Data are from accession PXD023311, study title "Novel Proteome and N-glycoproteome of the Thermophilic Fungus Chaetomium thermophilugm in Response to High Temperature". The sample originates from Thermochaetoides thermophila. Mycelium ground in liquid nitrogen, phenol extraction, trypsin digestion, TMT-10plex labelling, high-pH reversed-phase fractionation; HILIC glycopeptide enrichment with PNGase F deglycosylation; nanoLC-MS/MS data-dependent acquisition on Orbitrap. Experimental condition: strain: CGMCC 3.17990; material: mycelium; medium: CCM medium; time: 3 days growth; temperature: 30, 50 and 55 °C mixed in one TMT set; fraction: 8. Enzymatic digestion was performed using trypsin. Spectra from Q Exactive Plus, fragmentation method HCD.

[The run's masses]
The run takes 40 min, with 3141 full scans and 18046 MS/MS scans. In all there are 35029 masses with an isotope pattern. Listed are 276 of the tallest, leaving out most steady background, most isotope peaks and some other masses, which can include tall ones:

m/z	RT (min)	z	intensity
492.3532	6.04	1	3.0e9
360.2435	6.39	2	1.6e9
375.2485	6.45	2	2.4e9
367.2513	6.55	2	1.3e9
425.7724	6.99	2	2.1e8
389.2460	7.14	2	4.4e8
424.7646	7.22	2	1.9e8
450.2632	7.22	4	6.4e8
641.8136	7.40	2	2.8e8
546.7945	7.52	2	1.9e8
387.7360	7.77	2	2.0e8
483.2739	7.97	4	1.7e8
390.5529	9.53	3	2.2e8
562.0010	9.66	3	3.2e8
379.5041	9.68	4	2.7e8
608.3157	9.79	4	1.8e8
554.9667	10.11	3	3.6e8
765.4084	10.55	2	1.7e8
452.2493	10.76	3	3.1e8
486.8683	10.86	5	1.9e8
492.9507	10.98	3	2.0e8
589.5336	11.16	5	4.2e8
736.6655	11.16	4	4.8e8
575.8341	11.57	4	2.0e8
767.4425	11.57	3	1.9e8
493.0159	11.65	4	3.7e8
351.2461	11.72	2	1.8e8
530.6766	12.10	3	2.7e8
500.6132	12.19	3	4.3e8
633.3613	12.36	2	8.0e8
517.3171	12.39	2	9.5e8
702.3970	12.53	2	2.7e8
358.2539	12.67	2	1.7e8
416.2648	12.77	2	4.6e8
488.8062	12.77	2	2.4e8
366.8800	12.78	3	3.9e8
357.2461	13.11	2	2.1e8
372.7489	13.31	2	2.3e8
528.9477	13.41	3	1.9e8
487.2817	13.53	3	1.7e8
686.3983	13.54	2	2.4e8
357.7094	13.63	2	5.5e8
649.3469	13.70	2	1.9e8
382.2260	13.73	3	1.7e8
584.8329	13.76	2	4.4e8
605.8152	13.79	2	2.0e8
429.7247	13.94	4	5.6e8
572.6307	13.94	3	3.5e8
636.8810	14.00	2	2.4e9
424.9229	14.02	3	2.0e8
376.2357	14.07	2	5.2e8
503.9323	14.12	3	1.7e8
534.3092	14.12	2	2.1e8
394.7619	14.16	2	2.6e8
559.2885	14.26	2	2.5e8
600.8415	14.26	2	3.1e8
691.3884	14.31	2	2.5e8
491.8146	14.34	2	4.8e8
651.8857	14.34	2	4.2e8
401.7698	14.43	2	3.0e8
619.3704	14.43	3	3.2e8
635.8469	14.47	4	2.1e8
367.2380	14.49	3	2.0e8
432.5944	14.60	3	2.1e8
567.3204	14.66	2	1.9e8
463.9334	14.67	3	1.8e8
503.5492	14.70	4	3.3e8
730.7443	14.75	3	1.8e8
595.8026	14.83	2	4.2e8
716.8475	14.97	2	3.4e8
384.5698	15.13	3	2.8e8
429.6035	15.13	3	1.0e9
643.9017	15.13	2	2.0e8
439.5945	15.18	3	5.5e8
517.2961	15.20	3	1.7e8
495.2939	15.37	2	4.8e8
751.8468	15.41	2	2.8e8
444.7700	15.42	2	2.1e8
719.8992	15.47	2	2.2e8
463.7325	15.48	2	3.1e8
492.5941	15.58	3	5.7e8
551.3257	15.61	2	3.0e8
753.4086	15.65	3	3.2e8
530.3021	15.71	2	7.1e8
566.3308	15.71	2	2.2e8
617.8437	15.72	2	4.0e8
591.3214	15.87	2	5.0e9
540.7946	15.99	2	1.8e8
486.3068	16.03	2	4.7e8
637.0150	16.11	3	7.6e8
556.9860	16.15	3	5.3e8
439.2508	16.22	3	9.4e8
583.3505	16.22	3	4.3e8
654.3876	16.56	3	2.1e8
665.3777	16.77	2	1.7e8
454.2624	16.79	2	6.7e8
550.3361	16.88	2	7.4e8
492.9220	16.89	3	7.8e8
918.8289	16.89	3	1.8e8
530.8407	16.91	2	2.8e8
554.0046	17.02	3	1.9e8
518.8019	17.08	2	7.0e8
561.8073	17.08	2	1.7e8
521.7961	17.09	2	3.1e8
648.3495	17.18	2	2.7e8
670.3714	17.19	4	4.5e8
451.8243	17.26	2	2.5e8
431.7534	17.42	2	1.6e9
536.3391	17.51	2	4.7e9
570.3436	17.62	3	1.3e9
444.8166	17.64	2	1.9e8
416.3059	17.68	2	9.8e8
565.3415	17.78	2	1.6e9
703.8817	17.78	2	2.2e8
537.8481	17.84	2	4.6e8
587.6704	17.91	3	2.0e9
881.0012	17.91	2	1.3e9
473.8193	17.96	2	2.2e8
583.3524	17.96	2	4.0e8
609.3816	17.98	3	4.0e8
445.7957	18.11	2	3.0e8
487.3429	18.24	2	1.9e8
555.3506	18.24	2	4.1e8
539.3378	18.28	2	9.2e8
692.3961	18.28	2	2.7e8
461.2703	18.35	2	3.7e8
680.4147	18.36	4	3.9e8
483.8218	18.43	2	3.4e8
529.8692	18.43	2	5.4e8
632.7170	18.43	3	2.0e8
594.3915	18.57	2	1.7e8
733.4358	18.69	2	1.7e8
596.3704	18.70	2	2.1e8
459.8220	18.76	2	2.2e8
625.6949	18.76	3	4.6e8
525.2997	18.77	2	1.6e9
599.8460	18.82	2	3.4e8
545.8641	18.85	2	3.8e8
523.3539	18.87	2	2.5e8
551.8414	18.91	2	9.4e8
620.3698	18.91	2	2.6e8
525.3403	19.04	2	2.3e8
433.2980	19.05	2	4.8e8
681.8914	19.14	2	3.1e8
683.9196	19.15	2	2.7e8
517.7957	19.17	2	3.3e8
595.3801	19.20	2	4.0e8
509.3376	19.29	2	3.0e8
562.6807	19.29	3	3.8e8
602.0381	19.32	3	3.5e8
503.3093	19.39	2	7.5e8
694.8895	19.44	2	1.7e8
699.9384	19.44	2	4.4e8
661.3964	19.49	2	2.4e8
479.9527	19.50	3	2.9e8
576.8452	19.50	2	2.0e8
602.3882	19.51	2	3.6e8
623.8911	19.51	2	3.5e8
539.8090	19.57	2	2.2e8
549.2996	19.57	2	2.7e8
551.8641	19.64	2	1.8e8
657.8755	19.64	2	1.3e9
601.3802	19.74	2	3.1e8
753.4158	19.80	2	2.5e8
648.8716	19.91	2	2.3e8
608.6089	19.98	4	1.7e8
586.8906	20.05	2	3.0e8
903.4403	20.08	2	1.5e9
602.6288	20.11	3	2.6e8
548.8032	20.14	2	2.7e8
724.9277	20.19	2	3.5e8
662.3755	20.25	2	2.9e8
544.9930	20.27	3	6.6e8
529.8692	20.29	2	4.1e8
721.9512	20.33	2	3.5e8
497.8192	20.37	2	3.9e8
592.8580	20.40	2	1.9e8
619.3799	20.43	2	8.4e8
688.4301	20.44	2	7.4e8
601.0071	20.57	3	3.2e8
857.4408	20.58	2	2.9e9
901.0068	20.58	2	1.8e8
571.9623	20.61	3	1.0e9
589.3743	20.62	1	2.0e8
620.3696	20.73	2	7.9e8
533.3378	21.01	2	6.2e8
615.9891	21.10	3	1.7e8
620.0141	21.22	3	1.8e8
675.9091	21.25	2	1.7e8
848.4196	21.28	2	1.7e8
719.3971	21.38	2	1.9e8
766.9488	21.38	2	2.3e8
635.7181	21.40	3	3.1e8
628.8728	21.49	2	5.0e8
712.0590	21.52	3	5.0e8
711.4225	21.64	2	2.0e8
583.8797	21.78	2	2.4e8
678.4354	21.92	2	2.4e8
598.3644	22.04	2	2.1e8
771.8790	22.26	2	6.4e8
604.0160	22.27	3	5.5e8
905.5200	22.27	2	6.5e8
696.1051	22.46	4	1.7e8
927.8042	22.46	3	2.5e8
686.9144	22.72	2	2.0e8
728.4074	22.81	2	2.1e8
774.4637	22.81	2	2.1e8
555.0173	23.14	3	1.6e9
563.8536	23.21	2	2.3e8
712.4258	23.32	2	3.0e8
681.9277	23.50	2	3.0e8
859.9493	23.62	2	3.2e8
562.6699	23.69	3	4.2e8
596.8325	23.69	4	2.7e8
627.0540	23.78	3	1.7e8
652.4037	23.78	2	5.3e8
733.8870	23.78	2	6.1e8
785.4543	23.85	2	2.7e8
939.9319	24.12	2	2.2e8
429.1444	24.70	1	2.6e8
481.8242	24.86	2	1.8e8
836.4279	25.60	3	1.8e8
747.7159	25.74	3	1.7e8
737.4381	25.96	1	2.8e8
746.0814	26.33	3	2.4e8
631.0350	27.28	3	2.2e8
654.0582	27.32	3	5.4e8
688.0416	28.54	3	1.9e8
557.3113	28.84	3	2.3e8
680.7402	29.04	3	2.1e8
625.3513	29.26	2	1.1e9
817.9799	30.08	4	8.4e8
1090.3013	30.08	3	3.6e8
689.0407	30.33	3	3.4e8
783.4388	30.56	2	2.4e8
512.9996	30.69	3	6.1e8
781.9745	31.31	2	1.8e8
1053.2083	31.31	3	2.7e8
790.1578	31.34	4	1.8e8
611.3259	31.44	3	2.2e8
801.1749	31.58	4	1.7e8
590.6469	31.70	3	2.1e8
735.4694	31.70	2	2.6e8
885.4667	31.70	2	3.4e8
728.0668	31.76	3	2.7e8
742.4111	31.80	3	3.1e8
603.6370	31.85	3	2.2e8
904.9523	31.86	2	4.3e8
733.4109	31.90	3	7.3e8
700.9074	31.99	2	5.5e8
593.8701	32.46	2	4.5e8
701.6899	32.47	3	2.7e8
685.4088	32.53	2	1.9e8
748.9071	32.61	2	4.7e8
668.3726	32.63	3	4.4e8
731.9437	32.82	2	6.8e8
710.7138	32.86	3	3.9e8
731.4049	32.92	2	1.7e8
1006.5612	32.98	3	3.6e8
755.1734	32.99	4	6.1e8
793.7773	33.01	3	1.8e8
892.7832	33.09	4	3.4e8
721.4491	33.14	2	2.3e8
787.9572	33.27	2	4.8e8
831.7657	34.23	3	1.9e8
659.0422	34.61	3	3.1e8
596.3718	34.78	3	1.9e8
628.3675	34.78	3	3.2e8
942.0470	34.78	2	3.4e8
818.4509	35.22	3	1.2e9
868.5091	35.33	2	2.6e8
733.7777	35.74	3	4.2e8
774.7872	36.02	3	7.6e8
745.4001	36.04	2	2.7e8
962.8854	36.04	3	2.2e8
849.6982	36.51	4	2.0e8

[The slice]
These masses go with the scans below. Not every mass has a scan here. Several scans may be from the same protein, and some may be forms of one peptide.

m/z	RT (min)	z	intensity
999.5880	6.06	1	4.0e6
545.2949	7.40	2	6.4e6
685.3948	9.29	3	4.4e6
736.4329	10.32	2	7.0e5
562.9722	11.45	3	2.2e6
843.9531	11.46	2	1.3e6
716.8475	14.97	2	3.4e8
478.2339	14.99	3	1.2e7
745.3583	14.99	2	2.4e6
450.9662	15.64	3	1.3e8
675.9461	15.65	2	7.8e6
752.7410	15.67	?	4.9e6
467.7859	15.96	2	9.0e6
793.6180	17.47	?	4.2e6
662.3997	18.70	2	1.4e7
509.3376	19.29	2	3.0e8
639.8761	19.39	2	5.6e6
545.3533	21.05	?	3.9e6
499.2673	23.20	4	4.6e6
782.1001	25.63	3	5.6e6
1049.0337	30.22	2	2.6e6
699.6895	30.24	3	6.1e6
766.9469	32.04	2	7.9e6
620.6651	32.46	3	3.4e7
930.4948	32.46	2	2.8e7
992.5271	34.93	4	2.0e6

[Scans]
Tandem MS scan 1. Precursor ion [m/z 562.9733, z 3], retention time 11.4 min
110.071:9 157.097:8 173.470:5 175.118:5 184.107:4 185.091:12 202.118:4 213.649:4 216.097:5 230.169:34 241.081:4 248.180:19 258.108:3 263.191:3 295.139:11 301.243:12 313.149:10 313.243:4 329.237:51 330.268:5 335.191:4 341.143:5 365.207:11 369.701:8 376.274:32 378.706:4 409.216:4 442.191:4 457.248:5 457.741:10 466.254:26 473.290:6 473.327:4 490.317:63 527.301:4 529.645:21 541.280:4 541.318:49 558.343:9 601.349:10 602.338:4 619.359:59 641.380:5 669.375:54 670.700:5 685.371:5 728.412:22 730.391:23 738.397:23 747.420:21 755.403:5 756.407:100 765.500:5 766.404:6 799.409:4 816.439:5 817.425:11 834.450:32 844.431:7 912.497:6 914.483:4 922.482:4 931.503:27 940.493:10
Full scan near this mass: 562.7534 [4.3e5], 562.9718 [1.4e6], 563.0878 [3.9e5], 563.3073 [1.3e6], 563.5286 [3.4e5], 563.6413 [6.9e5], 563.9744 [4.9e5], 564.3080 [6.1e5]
Assignments:
376.274	y1 +K[TMT6plex]
490.317	y2 +N
619.359	y3 +E
747.420	y4 +Q
834.450	y5 +S
931.503	y6 +P
466.254	y6^2
329.237	b1 +[TMT6plex]-V
541.318	b3 +PD
669.375	b4 +Q
756.407	b5 +S
940.493	b7 +PS
473.290	y2-NH3
601.349	y3-H2O
602.338	y3-NH3
730.391	y4-NH3
365.207	y4-H2O^2
816.439	y5-H2O
817.425	y5-NH3
409.216	y5-NH3^2
914.483	y6-NH3
457.248	y6-H2O^2
457.741	y6-NH3^2
738.397	b5-H2O
922.482	b7-H2O
301.243	a1
641.380	a4
728.412	a5
912.497	a7
157.097	internal SP-CO
185.091	internal SP
216.097	internal QS
258.108	internal QE
295.139	internal QSP-H2O
313.149	internal QSP
341.143	internal PDQ
442.191	internal PSQE
230.169	cleaved tag
Best match: [TMT6plex]-VPDQSPSQENK[TMT6plex] - 99%
Source protein: alpha-1,2-Mannosidase (CTHT_0016550, G0S2A6, Chaetomium thermophilum)

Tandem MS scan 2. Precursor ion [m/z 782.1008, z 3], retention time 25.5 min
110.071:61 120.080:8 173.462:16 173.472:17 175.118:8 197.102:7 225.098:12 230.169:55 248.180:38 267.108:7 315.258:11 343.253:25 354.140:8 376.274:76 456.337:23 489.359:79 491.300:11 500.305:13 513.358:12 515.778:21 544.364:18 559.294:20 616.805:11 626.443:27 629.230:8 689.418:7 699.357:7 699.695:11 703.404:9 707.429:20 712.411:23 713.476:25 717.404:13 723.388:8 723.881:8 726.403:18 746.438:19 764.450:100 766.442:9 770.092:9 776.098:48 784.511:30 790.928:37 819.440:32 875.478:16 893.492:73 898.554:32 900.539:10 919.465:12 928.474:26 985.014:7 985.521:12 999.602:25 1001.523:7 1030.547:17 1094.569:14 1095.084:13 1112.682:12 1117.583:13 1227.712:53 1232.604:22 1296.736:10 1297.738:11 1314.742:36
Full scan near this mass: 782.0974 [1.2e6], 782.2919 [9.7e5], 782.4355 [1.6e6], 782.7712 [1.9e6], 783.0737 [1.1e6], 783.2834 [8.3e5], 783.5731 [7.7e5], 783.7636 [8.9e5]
Assignments:
376.274	y1 +K[TMT6plex]
489.359	y2 +I
707.429	y3 +W[Dioxidation]
764.450	y4 +G
893.492	y5 +E
1030.547	y6 +H
515.778	y6^2
1117.583	y7 +S
559.294	y7^2
1232.604	y8 +D
616.805	y8^2
1001.523	y16^2
343.253	b1 +[TMT6plex]-L
456.337	b2 +I
513.358	b3 +G
626.443	b4 +L
713.476	b5 +S
784.511	b6 +A
898.554	b7 +N
999.602	b8 +T
1112.682	b9 +L
1227.712	b10 +D
1314.742	b11 +S
726.403	b12^2 +H
790.928	b13^2 +E
819.440	b14^2 +G
928.474	b15^2 +W[Dioxidation]
985.014	b16^2 +I
689.418	y3-H2O
746.438	y4-H2O
875.478	y5-H2O
1296.736	b11-H2O
717.404	b12-H2O^2
919.465	b15-H2O^2
315.258	a1
776.098	precursor-H2O^3
197.102	internal SH-CO
225.098	internal SH
267.108	internal HE
354.140	internal SHE
110.071	Imm-H
230.169	cleaved tag
985.521	b16^2 isotope
1297.738	b11-H2O isotope
Best match: [TMT6plex]-LIGLSANTLDSHEGW[Dioxidation]IK[TMT6plex] - 90%
Source protein: Putative mitochondrial peroxiredoxin prx1 protein (CTHT_0047710, G0SAT5, Chaetomium thermophilum)

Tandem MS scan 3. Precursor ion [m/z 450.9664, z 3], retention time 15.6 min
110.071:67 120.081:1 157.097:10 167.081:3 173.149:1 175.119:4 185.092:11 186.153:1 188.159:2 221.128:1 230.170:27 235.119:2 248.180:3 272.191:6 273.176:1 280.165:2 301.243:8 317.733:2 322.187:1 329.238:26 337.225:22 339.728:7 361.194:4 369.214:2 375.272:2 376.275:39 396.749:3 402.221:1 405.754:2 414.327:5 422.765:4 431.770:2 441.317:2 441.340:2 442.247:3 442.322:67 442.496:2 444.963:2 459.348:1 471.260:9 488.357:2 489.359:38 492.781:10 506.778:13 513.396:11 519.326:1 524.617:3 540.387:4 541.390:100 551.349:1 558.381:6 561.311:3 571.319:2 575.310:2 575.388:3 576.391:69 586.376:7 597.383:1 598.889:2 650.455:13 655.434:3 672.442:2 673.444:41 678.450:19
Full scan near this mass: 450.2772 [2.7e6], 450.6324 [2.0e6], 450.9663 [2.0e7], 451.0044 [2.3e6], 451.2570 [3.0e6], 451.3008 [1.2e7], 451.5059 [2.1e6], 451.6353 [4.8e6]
Assignments:
376.275	y1 +K[TMT6plex]
489.359	y2 +I
576.391	y3 +S
673.444	y4 +P
337.225	y4^2
405.754	y5^2 +H
329.238	b1 +[TMT6plex]-V
442.322	b2 +I
541.390	b3 +V
678.450	b4 +H
339.728	b4^2
431.770	b6^2 +PS
558.381	y3-H2O
655.434	y4-H2O
396.749	y5-H2O^2
422.765	b6-H2O^2
301.243	a1
414.327	a2
513.396	a3
650.455	a4
444.963	precursor-H2O^3
157.097	internal PS-CO
167.081	internal PS-H2O
185.092	internal PS
235.119	internal HP
110.071	Imm-H
230.170	cleaved tag
Best match: [TMT6plex]-VIVHPSIK[TMT6plex] - 99%
Source protein: Putative mitochondrial peroxiredoxin prx1 protein (CTHT_0047710, G0SAT5, Chaetomium thermophilum)

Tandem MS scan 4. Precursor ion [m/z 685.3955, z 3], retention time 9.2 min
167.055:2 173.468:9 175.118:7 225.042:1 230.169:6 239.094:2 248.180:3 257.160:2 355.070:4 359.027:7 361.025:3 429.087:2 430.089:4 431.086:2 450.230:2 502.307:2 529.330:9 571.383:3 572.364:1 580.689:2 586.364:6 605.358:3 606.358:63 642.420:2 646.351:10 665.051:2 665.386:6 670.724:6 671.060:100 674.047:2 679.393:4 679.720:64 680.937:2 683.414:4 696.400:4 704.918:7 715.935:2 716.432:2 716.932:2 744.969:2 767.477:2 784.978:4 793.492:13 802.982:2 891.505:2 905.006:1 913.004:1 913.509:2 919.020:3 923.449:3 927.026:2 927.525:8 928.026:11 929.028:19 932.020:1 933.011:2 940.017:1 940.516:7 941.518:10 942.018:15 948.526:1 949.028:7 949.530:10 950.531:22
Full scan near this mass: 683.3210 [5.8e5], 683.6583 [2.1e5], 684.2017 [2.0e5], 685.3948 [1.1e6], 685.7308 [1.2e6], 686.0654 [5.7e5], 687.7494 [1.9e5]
Assignments: none made
Best match: not identified

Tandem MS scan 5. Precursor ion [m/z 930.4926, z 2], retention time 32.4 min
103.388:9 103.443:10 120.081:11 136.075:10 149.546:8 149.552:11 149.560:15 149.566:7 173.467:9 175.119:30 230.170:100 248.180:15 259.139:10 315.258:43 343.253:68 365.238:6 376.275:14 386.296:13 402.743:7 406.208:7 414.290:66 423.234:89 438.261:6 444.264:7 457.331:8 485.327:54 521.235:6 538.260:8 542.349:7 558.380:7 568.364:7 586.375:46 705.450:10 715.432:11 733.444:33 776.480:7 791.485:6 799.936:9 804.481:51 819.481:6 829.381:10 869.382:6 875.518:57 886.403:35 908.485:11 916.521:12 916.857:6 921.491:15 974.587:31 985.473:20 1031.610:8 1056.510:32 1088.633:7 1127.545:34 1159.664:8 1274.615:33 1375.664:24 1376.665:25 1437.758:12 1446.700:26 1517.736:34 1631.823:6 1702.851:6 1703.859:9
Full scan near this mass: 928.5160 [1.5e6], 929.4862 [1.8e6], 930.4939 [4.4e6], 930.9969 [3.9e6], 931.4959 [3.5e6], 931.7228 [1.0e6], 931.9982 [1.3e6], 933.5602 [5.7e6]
Assignments:
175.119	y1 +R
423.234	y3 +FT
538.260	y4 +D
829.381	y7 +GAY
886.403	y8 +G
985.473	y9 +V
1056.510	y10 +A
1127.545	y11 +A
1274.615	y12 +F
1375.664	y13 +T
1446.700	y14 +A
1517.736	y15 +A
343.253	b1 +[TMT6plex]-L
414.290	b2 +A
485.327	b3 +A
586.375	b4 +T
733.444	b5 +F
804.481	b6 +A
875.518	b7 +A
974.587	b8 +V
1031.610	b9 +G
1088.633	b10 +G
1159.664	b11 +A
1437.758	b13 +YD
259.139	y2-NH3
406.208	y3-NH3
521.235	y4-NH3
869.382	y8-NH3
568.364	b4-H2O
715.432	b5-H2O
315.258	a1
386.296	a2
457.331	a3
558.380	a4
705.450	a5
921.491	precursor-H2O^2
120.081	Imm-F
136.075	Imm-Y
230.170	cleaved tag
1376.665	y13 isotope
Best match: [TMT6plex]-LAATFAAVGGAYDFTR - 99%
Source protein: NADH-ubiquinone oxidoreductase-like protein (CTHT_0016630, G0S2B3, Chaetomium thermophilum)

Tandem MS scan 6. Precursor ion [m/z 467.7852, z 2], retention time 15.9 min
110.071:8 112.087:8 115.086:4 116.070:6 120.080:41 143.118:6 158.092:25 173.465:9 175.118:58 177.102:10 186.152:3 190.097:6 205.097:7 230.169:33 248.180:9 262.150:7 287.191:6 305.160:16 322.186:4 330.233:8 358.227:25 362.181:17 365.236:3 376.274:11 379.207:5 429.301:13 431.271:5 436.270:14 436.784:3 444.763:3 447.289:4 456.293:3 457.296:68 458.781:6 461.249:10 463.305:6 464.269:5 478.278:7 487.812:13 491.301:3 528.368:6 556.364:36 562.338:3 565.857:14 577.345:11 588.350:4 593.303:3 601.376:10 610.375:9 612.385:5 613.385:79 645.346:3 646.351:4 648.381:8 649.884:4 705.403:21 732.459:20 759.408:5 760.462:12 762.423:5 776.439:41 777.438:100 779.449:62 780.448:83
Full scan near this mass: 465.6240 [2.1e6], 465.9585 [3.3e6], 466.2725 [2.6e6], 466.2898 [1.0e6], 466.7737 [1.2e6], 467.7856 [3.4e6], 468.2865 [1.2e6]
Assignments:
175.118	y1 +R
322.186	y2 +F
379.207	y3 +G
478.278	y4 +V
577.345	y5 +V
648.381	y6 +A
287.191	b1 +[TMT6plex]-G
358.227	b2 +A
457.296	b3 +V
556.364	b4 +V
613.385	b5 +G
158.092	y1-NH3
305.160	y2-NH3
362.181	y3-NH3
461.249	y4-NH3
330.233	a2
429.301	a3
528.368	a4
458.781	precursor-H2O^2
177.102	internal GF-CO
205.097	internal GF
112.087	Imm-R-NH3
120.080	Imm-F
230.169	cleaved tag
Best match: [TMT6plex]-GAVVGFR - 99%
Source protein: Alpha-acetolactate decarboxylase (CTHT_0019020, G0S2Z2, Chaetomium thermophilum)

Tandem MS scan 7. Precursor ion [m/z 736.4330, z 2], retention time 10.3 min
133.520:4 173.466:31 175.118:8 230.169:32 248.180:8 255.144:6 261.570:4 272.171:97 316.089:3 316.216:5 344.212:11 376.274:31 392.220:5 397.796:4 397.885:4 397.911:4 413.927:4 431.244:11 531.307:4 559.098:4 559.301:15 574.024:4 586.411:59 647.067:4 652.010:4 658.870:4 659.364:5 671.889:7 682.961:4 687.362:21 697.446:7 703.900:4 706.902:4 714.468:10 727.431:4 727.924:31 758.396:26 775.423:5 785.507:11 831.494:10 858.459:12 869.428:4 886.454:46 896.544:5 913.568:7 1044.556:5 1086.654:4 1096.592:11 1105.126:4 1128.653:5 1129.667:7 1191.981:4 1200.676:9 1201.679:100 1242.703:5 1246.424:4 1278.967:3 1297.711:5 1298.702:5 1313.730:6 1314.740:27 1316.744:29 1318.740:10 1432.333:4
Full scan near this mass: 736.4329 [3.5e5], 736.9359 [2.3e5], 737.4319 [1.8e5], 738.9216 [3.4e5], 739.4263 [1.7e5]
Assignments:
376.274	y1 +K[TMT6plex]
586.411	y3 +PI
714.468	y4 +Q
785.507	y5 +A
913.568	y6 +Q
1128.653	y8 +SQ
344.212	b1 +[TMT6plex]-N
431.244	b2 +S
559.301	b3 +Q
687.362	b4 +Q
758.396	b5 +A
886.454	b6 +Q
1096.592	b8 +PI
697.446	y4-NH3
896.544	y6-NH3
869.428	b6-NH3
316.216	a1
531.307	a3
659.364	a4
858.459	a6
727.431	precursor-H2O^2
727.924	precursor-NH3^2
230.169	cleaved tag
Best match: [TMT6plex]-NSQQAQPIK[TMT6plex] - 99%
Source protein: Uncharacterized protein (CTHT_0029810, G0S8G6, Chaetomium thermophilum)

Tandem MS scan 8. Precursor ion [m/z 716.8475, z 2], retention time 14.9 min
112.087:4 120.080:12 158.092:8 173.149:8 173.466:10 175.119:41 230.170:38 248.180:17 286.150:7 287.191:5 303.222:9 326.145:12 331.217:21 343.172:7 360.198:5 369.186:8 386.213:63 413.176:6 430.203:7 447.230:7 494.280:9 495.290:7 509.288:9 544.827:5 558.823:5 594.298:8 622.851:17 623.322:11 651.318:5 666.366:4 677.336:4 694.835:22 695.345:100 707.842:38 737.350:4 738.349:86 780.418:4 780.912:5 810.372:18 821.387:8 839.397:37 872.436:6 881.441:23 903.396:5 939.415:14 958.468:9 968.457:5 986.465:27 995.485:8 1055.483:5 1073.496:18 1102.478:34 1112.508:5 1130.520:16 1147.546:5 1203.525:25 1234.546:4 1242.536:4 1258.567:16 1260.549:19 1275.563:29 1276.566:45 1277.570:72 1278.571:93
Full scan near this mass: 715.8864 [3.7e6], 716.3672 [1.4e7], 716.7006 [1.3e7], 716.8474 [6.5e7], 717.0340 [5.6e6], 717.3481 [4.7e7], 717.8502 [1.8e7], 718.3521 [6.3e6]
Assignments:
175.119	y1 +R
360.198	y3 +GQ
447.230	y4 +S
594.298	y5 +F
695.345	y6 +T
810.372	y7 +D
939.415	y8 +E
1102.478	y9 +Y
331.217	b1 +[TMT6plex]-T
494.280	b2 +Y
623.322	b3 +E
738.349	b4 +D
839.397	b5 +T
986.465	b6 +F
1073.496	b7 +S
1130.520	b8 +G
1258.567	b9 +Q
158.092	y1-NH3
286.150	y2-NH3
343.172	y3-NH3
430.203	y4-NH3
677.336	y6-H2O
821.387	b5-H2O
968.457	b6-H2O
1055.483	b7-H2O
1112.508	b8-H2O
303.222	a1
958.468	a6
707.842	precursor-H2O^2
112.087	Imm-R-NH3
120.080	Imm-F
230.170	cleaved tag
Best match: [TMT6plex]-TYEDTFSGQR - 99%
Source protein: 60S ribosomal protein L24-like protein (CTHT_0014380, G0S1P9, Chaetomium thermophilum)

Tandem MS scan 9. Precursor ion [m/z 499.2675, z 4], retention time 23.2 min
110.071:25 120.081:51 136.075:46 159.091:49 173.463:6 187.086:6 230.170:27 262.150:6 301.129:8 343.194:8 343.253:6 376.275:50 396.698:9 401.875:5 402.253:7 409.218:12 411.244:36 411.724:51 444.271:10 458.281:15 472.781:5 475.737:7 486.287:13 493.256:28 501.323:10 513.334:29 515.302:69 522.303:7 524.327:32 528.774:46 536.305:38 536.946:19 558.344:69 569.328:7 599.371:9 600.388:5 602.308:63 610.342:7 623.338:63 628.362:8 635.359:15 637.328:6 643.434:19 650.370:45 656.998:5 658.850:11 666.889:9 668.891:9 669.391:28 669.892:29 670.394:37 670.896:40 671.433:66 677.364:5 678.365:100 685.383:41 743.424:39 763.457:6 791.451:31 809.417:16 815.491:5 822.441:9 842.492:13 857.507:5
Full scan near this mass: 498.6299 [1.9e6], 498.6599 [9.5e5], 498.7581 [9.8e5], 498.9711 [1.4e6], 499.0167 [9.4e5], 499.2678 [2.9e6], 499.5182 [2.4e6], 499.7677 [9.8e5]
Assignments:
376.275	y1 +K[TMT6plex]
513.334	y2 +H
628.362	y3 +D
685.383	y4 +G
343.194	y4^2
822.441	y5 +H
411.724	y5^2
493.256	y6^2 +Y
528.774	y7^2 +A
602.308	y8^2 +F
401.875	y8^3
658.850	y9^2 +L
343.253	b1 +[TMT6plex]-I
458.281	b2 +D
515.302	b3 +G
678.365	b4 +Y
791.451	b5 +L
650.370	a4
763.457	a5
301.129	internal YH
110.071	Imm-H
120.081	Imm-F
136.075	Imm-Y
230.170	cleaved tag
Best match: [TMT6plex]-IDGYLFAYHGDHK[TMT6plex] - 99%
Source protein: alpha-glucosidase (CTHT_0031850, G0S4V9, Chaetomium thermophilum)

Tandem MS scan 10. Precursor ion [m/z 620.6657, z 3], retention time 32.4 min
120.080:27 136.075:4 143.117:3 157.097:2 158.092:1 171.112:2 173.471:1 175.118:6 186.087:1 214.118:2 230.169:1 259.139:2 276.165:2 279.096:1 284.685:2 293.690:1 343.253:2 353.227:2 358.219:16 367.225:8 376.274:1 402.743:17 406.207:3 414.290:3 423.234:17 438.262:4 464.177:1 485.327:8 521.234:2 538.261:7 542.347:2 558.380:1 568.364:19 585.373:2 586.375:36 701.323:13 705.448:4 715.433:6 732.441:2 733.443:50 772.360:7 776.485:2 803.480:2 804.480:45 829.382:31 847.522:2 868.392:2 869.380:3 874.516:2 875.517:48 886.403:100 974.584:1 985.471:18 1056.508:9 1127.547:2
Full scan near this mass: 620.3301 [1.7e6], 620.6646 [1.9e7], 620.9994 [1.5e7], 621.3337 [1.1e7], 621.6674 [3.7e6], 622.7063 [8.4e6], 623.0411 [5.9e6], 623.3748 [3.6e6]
Same neutral mass as scan 5, at another charge and at about the same time. Shared peaks include scan 5's y1, y3, y4, y7, y8, y9, y10 and y11.
Assignments:
175.118	y1 +R
276.165	y2 +T
423.234	y3 +F
538.261	y4 +D
701.323	y5 +Y
772.360	y6 +A
829.382	y7 +G
886.403	y8 +G
985.471	y9 +V
1056.508	y10 +A
1127.547	y11 +A
343.253	b1 +[TMT6plex]-L
414.290	b2 +A
485.327	b3 +A
586.375	b4 +T
733.443	b5 +F
804.480	b6 +A
875.517	b7 +A
974.584	b8 +V
158.092	y1-NH3
259.139	y2-NH3
406.207	y3-NH3
521.234	y4-NH3
868.392	y8-H2O
869.380	y8-NH3
568.364	b4-H2O
715.433	b5-H2O
558.380	a4
705.448	a5
776.485	a6
847.522	a7
143.117	internal AV-CO
157.097	internal VG
171.112	internal AV
186.087	internal GGA
214.118	internal VGG
279.096	internal YD
120.080	Imm-F
136.075	Imm-Y
230.169	cleaved tag
Best match: [TMT6plex]-LAATFAAVGGAYDFTR - 99%
Source protein: NADH-ubiquinone oxidoreductase-like protein (CTHT_0016630, G0S2B3, Chaetomium thermophilum)

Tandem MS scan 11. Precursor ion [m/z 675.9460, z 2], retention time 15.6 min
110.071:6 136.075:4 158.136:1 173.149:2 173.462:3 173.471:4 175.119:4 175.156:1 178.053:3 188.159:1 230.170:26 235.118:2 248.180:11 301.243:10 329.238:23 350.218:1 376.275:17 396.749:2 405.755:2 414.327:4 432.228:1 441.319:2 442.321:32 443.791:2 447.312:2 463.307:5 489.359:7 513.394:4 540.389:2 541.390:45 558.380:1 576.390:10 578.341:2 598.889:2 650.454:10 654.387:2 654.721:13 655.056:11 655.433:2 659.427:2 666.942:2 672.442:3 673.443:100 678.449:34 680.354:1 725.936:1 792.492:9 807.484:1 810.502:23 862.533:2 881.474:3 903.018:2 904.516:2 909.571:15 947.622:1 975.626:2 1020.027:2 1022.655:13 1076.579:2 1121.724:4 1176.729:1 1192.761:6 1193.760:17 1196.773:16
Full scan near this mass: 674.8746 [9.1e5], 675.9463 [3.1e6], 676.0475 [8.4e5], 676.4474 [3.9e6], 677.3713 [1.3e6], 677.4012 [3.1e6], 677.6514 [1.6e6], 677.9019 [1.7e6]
Same neutral mass as scan 3, at another charge and at about the same time. Shared peaks include that scan's b2, b3, b4, y1, y2, y3, y4 and y5^2.
Assignments:
376.275	y1 +K[TMT6plex]
489.359	y2 +I
576.390	y3 +S
673.443	y4 +P
810.502	y5 +H
405.755	y5^2
909.571	y6 +V
1022.655	y7 +I
329.238	b1 +[TMT6plex]-V
442.321	b2 +I
541.390	b3 +V
678.449	b4 +H
862.533	b6 +PS
975.626	b7 +I
558.380	y3-H2O
655.433	y4-H2O
792.492	y5-H2O
396.749	y5-H2O^2
301.243	a1
414.327	a2
513.394	a3
650.454	a4
947.622	a7
666.942	precursor-H2O^2
235.118	internal HP
350.218	internal IVH
110.071	Imm-H
230.170	cleaved tag
Best match: [TMT6plex]-VIVHPSIK[TMT6plex] - 99%
Source protein: Putative mitochondrial peroxiredoxin prx1 protein (CTHT_0047710, G0SAT5, Chaetomium thermophilum)

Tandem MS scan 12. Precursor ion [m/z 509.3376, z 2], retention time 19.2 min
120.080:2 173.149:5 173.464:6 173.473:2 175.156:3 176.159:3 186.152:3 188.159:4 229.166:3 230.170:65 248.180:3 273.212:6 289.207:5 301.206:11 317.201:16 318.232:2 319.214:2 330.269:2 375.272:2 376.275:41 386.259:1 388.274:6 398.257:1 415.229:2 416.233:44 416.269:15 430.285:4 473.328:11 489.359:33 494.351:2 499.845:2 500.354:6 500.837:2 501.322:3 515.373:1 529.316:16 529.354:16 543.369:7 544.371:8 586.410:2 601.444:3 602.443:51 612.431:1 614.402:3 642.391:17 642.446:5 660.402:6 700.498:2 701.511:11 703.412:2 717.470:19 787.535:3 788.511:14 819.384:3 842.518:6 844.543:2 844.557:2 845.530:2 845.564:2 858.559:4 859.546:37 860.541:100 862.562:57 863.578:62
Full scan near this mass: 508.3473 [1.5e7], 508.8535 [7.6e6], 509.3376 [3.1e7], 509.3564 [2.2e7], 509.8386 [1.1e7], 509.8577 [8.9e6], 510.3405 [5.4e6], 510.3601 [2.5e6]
Assignments: none made
Best match: no peptide assigned

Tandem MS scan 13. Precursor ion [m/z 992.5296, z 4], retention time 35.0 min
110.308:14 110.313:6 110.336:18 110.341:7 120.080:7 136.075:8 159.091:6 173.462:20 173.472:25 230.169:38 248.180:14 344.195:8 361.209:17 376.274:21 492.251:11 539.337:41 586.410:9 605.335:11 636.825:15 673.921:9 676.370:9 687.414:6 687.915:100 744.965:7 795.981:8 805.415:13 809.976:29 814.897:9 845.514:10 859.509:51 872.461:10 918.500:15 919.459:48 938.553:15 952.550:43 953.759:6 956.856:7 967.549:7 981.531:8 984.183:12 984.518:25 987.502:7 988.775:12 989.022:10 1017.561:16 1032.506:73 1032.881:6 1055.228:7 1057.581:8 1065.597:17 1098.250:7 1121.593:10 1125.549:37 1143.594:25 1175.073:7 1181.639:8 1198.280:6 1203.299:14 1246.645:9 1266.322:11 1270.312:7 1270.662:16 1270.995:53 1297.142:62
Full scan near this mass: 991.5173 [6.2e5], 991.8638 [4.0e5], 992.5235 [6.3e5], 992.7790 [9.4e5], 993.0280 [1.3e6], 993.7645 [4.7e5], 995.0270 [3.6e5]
Assignments:
376.274	y1 +K[TMT6plex]
539.337	y2 +Y
872.461	y5 +AFD
987.502	y6 +D
1143.594	y7 +R
636.825	y8^2 +E
919.459	y13^2
1032.506	y15^2 +PE
1125.549	y16^2 +W
1175.073	y17^2 +V
1297.142	y19^2 +PF
984.183	y20^3 +K[TMT6plex]
1121.593	y24^3
361.209	b1 +[TMT6plex]-M
492.251	b2 +M
605.335	b3 +I
676.370	b4 +A
805.415	b5 +E
918.500	b6 +L
1017.561	b7 +V
687.915	b8^2 +K[TMT6plex]
809.976	b10^2 +PF
859.509	b11^2 +V
952.550	b12^2 +W
1065.597	b14^2 +PE
344.195	internal PFV
120.080	Imm-F
136.075	Imm-Y
159.091	Imm-W
230.169	cleaved tag
984.518	y20^3 isotope
Best match: [TMT6plex]-MMIAELVK[TMT6plex]PFVWPEPLPEEERDAFDYK[TMT6plex] - 99%
Source protein: Large ribosomal subunit protein uL23m (CTHT_0033240, G0S5K1, Chaetomium thermophilum)

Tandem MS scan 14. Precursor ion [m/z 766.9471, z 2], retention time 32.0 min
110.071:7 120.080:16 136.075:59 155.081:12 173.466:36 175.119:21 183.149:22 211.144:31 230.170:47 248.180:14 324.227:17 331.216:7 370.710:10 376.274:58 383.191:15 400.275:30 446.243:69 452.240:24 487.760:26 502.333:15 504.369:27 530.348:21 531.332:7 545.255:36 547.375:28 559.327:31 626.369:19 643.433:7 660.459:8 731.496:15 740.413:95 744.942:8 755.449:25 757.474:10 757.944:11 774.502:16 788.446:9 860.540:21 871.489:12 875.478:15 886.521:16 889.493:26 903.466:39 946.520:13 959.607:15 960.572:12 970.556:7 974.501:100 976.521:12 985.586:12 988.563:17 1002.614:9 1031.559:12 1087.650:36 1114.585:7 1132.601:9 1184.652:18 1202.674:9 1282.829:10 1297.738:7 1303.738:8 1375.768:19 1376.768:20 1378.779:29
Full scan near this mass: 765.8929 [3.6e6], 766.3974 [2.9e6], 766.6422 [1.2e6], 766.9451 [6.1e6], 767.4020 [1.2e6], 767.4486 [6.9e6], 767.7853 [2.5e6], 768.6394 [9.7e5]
Assignments:
175.119	y1 +R
502.333	y4 +TII
1087.650	y9
1202.674	y10 +D
331.216	b1 +[TMT6plex]-T
446.243	b2 +D
559.327	b3 +I
755.449	b5 +PV
1031.559	b7 +FE
1132.601	b8 +T
1114.585	b8-H2O
531.332	a3
757.944	precursor-H2O^2
120.080	Imm-F
230.170	cleaved tag
Best match: [TMT6plex]-TDIPVFETIIR - 99%
Source protein: alpha-1,2-Mannosidase (CTHT_0016550, G0S2A6, Chaetomium thermophilum)

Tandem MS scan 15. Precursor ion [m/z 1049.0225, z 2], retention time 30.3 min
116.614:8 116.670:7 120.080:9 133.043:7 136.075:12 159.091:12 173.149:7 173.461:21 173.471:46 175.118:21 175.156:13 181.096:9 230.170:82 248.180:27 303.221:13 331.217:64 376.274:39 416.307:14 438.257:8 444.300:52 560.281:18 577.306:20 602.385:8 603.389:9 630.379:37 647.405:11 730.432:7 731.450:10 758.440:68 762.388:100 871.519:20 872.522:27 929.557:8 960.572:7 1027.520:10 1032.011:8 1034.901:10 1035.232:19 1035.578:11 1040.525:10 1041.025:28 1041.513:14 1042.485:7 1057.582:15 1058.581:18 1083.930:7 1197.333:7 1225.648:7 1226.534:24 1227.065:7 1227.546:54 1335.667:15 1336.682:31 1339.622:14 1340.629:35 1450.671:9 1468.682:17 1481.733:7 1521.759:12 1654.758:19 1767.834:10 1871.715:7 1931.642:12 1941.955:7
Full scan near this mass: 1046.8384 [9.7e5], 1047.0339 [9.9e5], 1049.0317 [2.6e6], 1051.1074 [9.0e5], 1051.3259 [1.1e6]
Assignments:
175.118	y1 +R
577.306	y5
762.388	y7 +GQ
1226.534	y11
1339.622	y12 +I
331.217	b1 +[TMT6plex]-T
444.300	b2 +L
630.379	b3 +W
758.440	b4 +Q
871.519	b5 +I
1057.582	b7 +GE
1335.667	b9 +YD
560.281	y5-NH3
303.221	a1
416.307	a2
602.385	a3
1040.525	precursor-NH3^2
120.080	Imm-F
136.075	Imm-Y
159.091	Imm-W
230.170	cleaved tag
1058.581	b7 isotope
Best match: [TMT6plex]-TLWQIGEYDGQPTGFR - 90%
Source protein: Rhamnogalacturonate lyase (CTHT_0046480, G0S9N0, Chaetomium thermophilum)

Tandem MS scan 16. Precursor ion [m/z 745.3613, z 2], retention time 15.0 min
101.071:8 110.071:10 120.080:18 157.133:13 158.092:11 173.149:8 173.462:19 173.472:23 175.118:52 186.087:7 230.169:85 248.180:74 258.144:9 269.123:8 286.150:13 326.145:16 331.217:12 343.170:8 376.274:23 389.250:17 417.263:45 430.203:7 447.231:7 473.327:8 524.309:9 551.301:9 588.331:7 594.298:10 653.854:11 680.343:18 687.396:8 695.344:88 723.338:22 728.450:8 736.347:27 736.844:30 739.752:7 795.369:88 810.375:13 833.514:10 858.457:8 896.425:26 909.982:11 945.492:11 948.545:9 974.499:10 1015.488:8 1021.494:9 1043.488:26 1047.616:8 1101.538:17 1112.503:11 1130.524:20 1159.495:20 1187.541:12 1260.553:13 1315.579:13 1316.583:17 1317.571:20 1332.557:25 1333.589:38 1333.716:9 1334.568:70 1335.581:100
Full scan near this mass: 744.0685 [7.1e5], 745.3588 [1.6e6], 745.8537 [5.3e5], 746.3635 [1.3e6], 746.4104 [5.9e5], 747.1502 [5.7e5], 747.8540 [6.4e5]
Compared with scan 8, the neutral mass is about 57.03 Da heavier. Recurring here: that scan's b1, y1, y4, y5, y6 and y7. Shifted by that mass: that scan's b3 to 680.343, b4 to 795.369, b5 to 896.425, b6 to 1043.488, b7 to 1130.524.
Assignments:
175.118	y1 +R
447.231	y4 +SGQ
594.298	y5 +F
695.344	y6 +T
810.375	y7 +D
1159.495	y9 +YE[Carbamidomethyl]
331.217	b1 +[TMT6plex]-T
680.343	b3 +YE[Carbamidomethyl]
795.369	b4 +D
896.425	b5 +T
1043.488	b6 +F
1130.524	b7 +S
1187.541	b8 +G
158.092	y1-NH3
286.150	y2-NH3
343.170	y3-NH3
430.203	y4-NH3
1112.503	b7-H2O
1015.488	a6
736.347	precursor-H2O^2
736.844	precursor-NH3^2
101.071	Imm-Q
120.080	Imm-F
230.169	cleaved tag
Best match: [TMT6plex]-TYE[Carbamidomethyl]DTFSGQR - 55%; other - 45%
Source protein: 60S ribosomal protein L24-like protein (CTHT_0014380, G0S1P9, Chaetomium thermophilum), if the peptide is right

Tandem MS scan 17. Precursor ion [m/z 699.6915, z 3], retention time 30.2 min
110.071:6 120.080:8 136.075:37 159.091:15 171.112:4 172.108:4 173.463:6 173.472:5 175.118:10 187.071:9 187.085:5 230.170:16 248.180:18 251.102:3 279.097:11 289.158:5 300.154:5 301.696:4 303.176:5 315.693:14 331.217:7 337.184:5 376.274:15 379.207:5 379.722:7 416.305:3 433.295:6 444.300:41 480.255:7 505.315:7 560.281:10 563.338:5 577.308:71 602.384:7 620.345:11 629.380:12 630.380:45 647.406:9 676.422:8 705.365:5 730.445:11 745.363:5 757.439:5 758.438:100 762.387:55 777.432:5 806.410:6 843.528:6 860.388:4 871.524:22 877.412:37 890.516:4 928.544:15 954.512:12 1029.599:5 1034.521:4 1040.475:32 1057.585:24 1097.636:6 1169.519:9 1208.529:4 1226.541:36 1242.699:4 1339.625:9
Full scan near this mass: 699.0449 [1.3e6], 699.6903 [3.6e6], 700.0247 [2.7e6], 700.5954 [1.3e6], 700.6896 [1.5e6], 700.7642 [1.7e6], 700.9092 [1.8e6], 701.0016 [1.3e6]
The same neutral mass as scan 15, at another charge and at about the same time. Shared peaks include scan 15's b4, b5, b7, y1, y5, y7, y11 and y12.
Assignments:
175.118	y1 +R
379.207	y3 +GF
480.255	y4 +T
577.308	y5 +P
289.158	y5^2
705.365	y6 +Q
762.387	y7 +G
877.412	y8 +D
1040.475	y9 +Y
1169.519	y10 +E
1226.541	y11 +G
1339.625	y12 +I
331.217	b1 +[TMT6plex]-T
444.300	b2 +L
630.380	b3 +W
758.438	b4 +Q
871.524	b5 +I
928.544	b6 +G
1057.585	b7 +E
560.281	y5-NH3
745.363	y7-NH3
860.388	y8-NH3
1208.529	y11-H2O
416.305	a2
602.384	a3
730.445	a4
843.528	a5
171.112	internal IG
187.071	internal GE
251.102	internal YD-CO
279.097	internal YD
300.154	internal IGE
120.080	Imm-F
136.075	Imm-Y
159.091	Imm-W
230.170	cleaved tag
Best match: [TMT6plex]-TLWQIGEYDGQPTGFR - 99%
Source protein: Rhamnogalacturonate lyase (CTHT_0046480, G0S9N0, Chaetomium thermophilum)

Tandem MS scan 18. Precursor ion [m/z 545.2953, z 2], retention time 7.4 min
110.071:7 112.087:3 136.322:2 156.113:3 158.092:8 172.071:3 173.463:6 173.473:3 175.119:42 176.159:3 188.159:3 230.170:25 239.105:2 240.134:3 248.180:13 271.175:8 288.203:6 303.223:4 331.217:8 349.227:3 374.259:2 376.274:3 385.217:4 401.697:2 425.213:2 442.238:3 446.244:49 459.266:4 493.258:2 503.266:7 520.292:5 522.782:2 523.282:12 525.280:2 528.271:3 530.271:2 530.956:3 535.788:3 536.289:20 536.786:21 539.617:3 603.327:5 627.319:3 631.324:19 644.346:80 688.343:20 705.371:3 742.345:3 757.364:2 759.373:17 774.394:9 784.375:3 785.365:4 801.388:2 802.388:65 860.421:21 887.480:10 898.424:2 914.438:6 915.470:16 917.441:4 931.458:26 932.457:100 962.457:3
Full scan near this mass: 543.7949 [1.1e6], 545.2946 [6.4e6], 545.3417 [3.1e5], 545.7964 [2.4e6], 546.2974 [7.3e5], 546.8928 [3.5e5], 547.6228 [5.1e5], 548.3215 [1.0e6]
Assignments:
175.119	y1 +R
288.203	y2 +I
459.266	y4 +GN
644.346	y6 +GQ
759.373	y7 +D
331.217	b1 +[TMT6plex]-T
446.244	b2 +D
503.266	b3 +G
631.324	b4 +Q
688.343	b5 +G
802.388	b6 +N
915.470	b7 +I
158.092	y1-NH3
271.175	y2-NH3
385.217	y3-NH3
442.238	y4-NH3
627.319	y6-NH3
742.345	y7-NH3
784.375	b6-H2O
785.365	b6-NH3
303.223	a1
603.327	a4
774.394	a6
887.480	a7
536.289	precursor-H2O^2
536.786	precursor-NH3^2
172.071	internal GN
112.087	Imm-R-NH3
230.170	cleaved tag
Best match: [TMT6plex]-TDGQGNIR - 99%
Source protein: Endo-1,4-beta-xylanase (CTHT_0042130, G0SAF9, Chaetomium thermophilum)

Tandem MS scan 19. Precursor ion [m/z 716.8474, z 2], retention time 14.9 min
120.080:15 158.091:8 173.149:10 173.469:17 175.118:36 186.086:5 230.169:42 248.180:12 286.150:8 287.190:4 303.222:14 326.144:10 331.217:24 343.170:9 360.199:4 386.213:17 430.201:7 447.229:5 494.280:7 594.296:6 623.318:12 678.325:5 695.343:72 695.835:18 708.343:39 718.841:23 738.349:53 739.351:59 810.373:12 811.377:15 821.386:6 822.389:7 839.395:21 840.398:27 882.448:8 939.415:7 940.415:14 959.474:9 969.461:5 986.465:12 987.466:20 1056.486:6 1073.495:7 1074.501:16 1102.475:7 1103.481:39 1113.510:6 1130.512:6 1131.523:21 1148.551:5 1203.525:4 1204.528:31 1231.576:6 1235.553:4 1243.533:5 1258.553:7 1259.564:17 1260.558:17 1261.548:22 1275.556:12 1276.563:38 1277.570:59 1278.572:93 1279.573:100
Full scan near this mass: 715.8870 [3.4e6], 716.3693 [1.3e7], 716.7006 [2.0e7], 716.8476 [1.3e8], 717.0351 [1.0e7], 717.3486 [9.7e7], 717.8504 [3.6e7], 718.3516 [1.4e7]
Same precursor as scan 8 and at about the same time. Recurring here: scan 8's y1, y3, y4, y5, y6, y7, y8 and y9.
Assignments:
175.118	y1 +R
360.199	y3 +GQ
447.229	y4 +S
594.296	y5 +F
695.343	y6 +T
810.373	y7 +D
939.415	y8 +E
1102.475	y9 +Y
331.217	b1 +[TMT6plex]-T
494.280	b2 +Y
623.318	b3 +E
738.349	b4 +D
839.395	b5 +T
986.465	b6 +F
1073.495	b7 +S
1130.512	b8 +G
158.091	y1-NH3
286.150	y2-NH3
343.170	y3-NH3
430.201	y4-NH3
678.325	y6-NH3
821.386	b5-H2O
303.222	a1
120.080	Imm-F
230.169	cleaved tag
Best match: [TMT6plex]-TYEDTFSGQR - 99%
Source protein: 60S ribosomal protein L24-like protein (CTHT_0014380, G0S1P9, Chaetomium thermophilum)

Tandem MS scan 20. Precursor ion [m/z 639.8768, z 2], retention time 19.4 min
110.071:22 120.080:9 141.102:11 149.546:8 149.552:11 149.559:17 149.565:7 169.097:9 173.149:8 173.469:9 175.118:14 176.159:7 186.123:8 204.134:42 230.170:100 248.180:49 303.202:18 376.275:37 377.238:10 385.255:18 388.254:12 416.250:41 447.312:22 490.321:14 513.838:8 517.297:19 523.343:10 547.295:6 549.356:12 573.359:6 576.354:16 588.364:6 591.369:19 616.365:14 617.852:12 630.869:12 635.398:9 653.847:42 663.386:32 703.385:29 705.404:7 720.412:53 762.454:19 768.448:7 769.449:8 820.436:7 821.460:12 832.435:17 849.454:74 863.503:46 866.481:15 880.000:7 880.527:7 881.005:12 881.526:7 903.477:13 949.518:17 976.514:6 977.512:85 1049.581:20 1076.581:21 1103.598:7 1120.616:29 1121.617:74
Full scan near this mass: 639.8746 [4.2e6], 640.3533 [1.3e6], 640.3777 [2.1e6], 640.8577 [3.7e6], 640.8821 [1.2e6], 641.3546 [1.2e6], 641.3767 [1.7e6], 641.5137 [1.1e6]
Assignments:
376.275	y1 +K[TMT6plex]
447.312	y2 +A
576.354	y3 +E
663.386	y4 +S
762.454	y5 +V
863.503	y6 +T
416.250	b1 +[TMT6plex]-W
517.297	b2 +T
616.365	b3 +V
832.435	b5 +SE
903.477	b6 +A
388.254	a1
588.364	a3
630.869	precursor-H2O^2
230.170	cleaved tag
Best match: [TMT6plex]-WTVSEAK[TMT6plex] - 99%
Source protein: MoaB/Mog domain-containing protein (CTHT_0034580, G0S6E0, Chaetomium thermophilum)

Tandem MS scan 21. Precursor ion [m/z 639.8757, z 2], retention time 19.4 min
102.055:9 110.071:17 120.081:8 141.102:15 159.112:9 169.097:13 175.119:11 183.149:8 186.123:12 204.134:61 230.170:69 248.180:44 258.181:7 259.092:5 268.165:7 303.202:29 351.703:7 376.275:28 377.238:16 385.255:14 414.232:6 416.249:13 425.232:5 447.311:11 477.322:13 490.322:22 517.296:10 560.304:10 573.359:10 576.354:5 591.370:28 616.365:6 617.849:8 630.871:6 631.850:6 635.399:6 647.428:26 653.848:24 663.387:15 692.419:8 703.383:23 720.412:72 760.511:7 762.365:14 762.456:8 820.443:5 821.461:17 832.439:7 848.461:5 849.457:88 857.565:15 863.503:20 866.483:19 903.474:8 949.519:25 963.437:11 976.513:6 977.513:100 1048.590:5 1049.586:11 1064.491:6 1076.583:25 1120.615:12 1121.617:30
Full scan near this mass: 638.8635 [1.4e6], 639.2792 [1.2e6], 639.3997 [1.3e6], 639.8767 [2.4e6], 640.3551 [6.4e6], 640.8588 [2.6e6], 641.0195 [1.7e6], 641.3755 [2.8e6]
The same precursor as scan 20 and at about the same time. Shared peaks include that scan's b5, b6, y1, y2, y3, y4, y5 and y6.
Assignments:
376.275	y1 +K[TMT6plex]
447.311	y2 +A
576.354	y3 +E
663.387	y4 +S
762.456	y5 +V
863.503	y6 +T
416.249	b1 +[TMT6plex]-W
517.296	b2 +T
616.365	b3 +V
832.439	b5 +SE
903.474	b6 +A
630.871	precursor-H2O^2
102.055	Imm-E
230.170	cleaved tag
Best match: [TMT6plex]-WTVSEAK[TMT6plex] - 90%
Source protein: MoaB/Mog domain-containing protein (CTHT_0034580, G0S6E0, Chaetomium thermophilum)

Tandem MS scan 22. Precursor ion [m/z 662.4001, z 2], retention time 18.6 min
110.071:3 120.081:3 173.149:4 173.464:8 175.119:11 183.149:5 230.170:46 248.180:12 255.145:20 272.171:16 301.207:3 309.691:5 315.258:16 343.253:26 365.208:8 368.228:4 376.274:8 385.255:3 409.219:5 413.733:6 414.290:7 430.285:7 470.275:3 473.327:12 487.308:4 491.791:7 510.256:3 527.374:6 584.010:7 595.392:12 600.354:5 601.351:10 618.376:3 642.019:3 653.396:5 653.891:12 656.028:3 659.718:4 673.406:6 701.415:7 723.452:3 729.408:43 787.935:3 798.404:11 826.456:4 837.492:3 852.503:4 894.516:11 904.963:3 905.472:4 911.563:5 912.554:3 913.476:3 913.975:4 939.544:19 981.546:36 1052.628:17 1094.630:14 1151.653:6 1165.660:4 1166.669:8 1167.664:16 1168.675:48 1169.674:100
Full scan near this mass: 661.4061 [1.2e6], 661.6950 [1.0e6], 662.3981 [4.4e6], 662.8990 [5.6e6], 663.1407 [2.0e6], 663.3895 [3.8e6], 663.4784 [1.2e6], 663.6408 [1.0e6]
Assignments:
175.119	y1 +R
272.171	y2 +P
385.255	y3 +L
595.392	y5 +PI
723.452	y6 +Q
837.492	y7 +N
894.516	y8 +G
981.546	y9 +S
343.253	b1 +[TMT6plex]-L
430.285	b2 +S
487.308	b3 +G
601.351	b4 +N
729.408	b5 +Q
826.456	b6 +P
939.544	b7 +I
1052.628	b8 +L
255.145	y2-NH3
368.228	y3-NH3
315.258	a1
701.415	a5
653.396	precursor-H2O^2
653.891	precursor-NH3^2
230.170	cleaved tag
Best match: [TMT6plex]-LSGNQPILPR - 99%
Source protein: alpha-glucosidase (CTHT_0031850, G0S4V9, Chaetomium thermophilum)

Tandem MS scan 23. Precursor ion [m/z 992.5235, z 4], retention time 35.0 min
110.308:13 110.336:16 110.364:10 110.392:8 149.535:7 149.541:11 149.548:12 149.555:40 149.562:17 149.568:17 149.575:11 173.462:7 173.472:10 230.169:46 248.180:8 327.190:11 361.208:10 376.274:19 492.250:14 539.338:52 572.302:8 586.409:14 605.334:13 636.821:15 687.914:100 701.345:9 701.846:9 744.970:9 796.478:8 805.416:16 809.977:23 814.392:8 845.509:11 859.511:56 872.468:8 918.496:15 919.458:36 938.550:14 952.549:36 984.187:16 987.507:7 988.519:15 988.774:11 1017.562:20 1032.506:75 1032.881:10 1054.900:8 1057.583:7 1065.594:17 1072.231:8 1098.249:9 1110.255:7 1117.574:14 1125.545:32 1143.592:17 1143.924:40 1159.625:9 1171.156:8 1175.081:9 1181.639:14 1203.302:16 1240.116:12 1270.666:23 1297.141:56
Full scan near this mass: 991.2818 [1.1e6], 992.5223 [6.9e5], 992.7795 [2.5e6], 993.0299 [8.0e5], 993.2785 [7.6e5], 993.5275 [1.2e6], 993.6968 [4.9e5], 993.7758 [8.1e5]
Same precursor as scan 13 and at about the same time. The peaks in common include scan 13's y7, y8^2, y13^2, y15^2, y16^2, y17^2, y19^2 and y20^3.
Assignments:
376.274	y1 +K[TMT6plex]
539.338	y2 +Y
872.468	y5 +AFD
1143.592	y7 +RD
572.302	y7^2
636.821	y8^2 +E
701.345	y9^2 +E
814.392	y11^2 +PE
919.458	y13^2 +PL
1032.506	y15^2 +PE
1125.545	y16^2 +W
1175.081	y17^2 +V
1297.141	y19^2 +PF
984.187	y20^3 +K[TMT6plex]
1054.900	y22^3 +LV
361.208	b1 +[TMT6plex]-M
492.250	b2 +M
605.334	b3 +I
805.416	b5 +AE
918.496	b6 +L
1017.562	b7 +V
687.914	b8^2 +K[TMT6plex]
809.977	b10^2 +PF
859.511	b11^2 +V
952.549	b12^2 +W
1065.594	b14^2 +PE
230.169	cleaved tag
701.846	y9^2 isotope
Best match: [TMT6plex]-MMIAELVK[TMT6plex]PFVWPEPLPEEERDAFDYK[TMT6plex] - 99%
Source protein: Large ribosomal subunit protein uL23m (CTHT_0033240, G0S5K1, Chaetomium thermophilum)

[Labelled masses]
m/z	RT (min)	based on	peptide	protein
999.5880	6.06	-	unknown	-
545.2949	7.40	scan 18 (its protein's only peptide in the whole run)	[TMT6plex]-TDGQGNIR	Endo-1,4-beta-xylanase (G0SAF9) (rests on one peptide)
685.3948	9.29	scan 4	unknown	-
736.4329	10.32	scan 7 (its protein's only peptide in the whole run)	[TMT6plex]-NSQQAQPIK[TMT6plex]	Uncharacterized protein (G0S8G6) (rests on one peptide)
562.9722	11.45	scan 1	[TMT6plex]-VPDQSPSQENK[TMT6plex]	alpha-1,2-Mannosidase (G0S2A6)
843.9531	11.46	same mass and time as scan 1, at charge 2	[TMT6plex]-VPDQSPSQENK[TMT6plex]	alpha-1,2-Mannosidase (G0S2A6)
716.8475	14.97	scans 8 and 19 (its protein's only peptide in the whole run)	[TMT6plex]-TYEDTFSGQR	60S ribosomal protein L24-like protein (G0S1P9) (rests on one peptide)
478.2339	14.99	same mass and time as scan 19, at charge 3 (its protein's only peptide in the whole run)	[TMT6plex]-TYEDTFSGQR	60S ribosomal protein L24-like protein (G0S1P9) (rests on one peptide)
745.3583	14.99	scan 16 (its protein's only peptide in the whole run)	[TMT6plex]-TYE[Carbamidomethyl]DTFSGQR (uncertain)	60S ribosomal protein L24-like protein (G0S1P9), if the peptide is right (rests on one peptide)
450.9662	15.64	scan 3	[TMT6plex]-VIVHPSIK[TMT6plex]	Putative mitochondrial peroxiredoxin prx1 protein (G0SAT5)
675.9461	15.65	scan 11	[TMT6plex]-VIVHPSIK[TMT6plex]	Putative mitochondrial peroxiredoxin prx1 protein (G0SAT5)
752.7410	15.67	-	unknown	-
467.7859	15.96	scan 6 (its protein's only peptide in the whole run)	[TMT6plex]-GAVVGFR	Alpha-acetolactate decarboxylase (G0S2Z2) (rests on one peptide)
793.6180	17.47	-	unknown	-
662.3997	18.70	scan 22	[TMT6plex]-LSGNQPILPR	alpha-glucosidase (G0S4V9)
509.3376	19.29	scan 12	unknown	-
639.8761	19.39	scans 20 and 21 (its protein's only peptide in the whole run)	[TMT6plex]-WTVSEAK[TMT6plex]	MoaB/Mog domain-containing protein (G0S6E0) (rests on one peptide)
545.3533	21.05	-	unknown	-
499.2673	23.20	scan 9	[TMT6plex]-IDGYLFAYHGDHK[TMT6plex]	alpha-glucosidase (G0S4V9)
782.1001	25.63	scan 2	[TMT6plex]-LIGLSANTLDSHEGW[Dioxidation]IK[TMT6plex]	Putative mitochondrial peroxiredoxin prx1 protein (G0SAT5)
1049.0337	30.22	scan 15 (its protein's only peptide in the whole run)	[TMT6plex]-TLWQIGEYDGQPTGFR	Rhamnogalacturonate lyase (G0S9N0) (rests on one peptide)
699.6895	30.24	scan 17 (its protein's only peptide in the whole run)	[TMT6plex]-TLWQIGEYDGQPTGFR	Rhamnogalacturonate lyase (G0S9N0) (rests on one peptide)
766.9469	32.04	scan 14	[TMT6plex]-TDIPVFETIIR	alpha-1,2-Mannosidase (G0S2A6)
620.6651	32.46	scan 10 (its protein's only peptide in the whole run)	[TMT6plex]-LAATFAAVGGAYDFTR	NADH-ubiquinone oxidoreductase-like protein (G0S2B3) (rests on one peptide)
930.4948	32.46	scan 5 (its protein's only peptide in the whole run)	[TMT6plex]-LAATFAAVGGAYDFTR	NADH-ubiquinone oxidoreductase-like protein (G0S2B3) (rests on one peptide)
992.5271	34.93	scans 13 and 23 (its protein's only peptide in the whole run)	[TMT6plex]-MMIAELVK[TMT6plex]PFVWPEPLPEEERDAFDYK[TMT6plex]	Large ribosomal subunit protein uL23m (G0S5K1) (rests on one peptide)

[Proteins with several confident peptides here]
- Scans 1 and 14: 2 peptides of alpha-1,2-Mannosidase (CTHT_0016550, G0S2A6, Chaetomium thermophilum). These scans cover residues 334-344 and 569-579 of its 1039 residues.
- Scans 2, 3 and 11: 2 peptides of Putative mitochondrial peroxiredoxin prx1 protein (CTHT_0047710, G0SAT5, Chaetomium thermophilum). These scans cover residues 73-89 and 191-198 of its 225 residues.
- Scans 9 and 22: 2 peptides of alpha-glucosidase (CTHT_0031850, G0S4V9, Chaetomium thermophilum). These scans cover residues 165-177 and 186-195 of its 831 residues.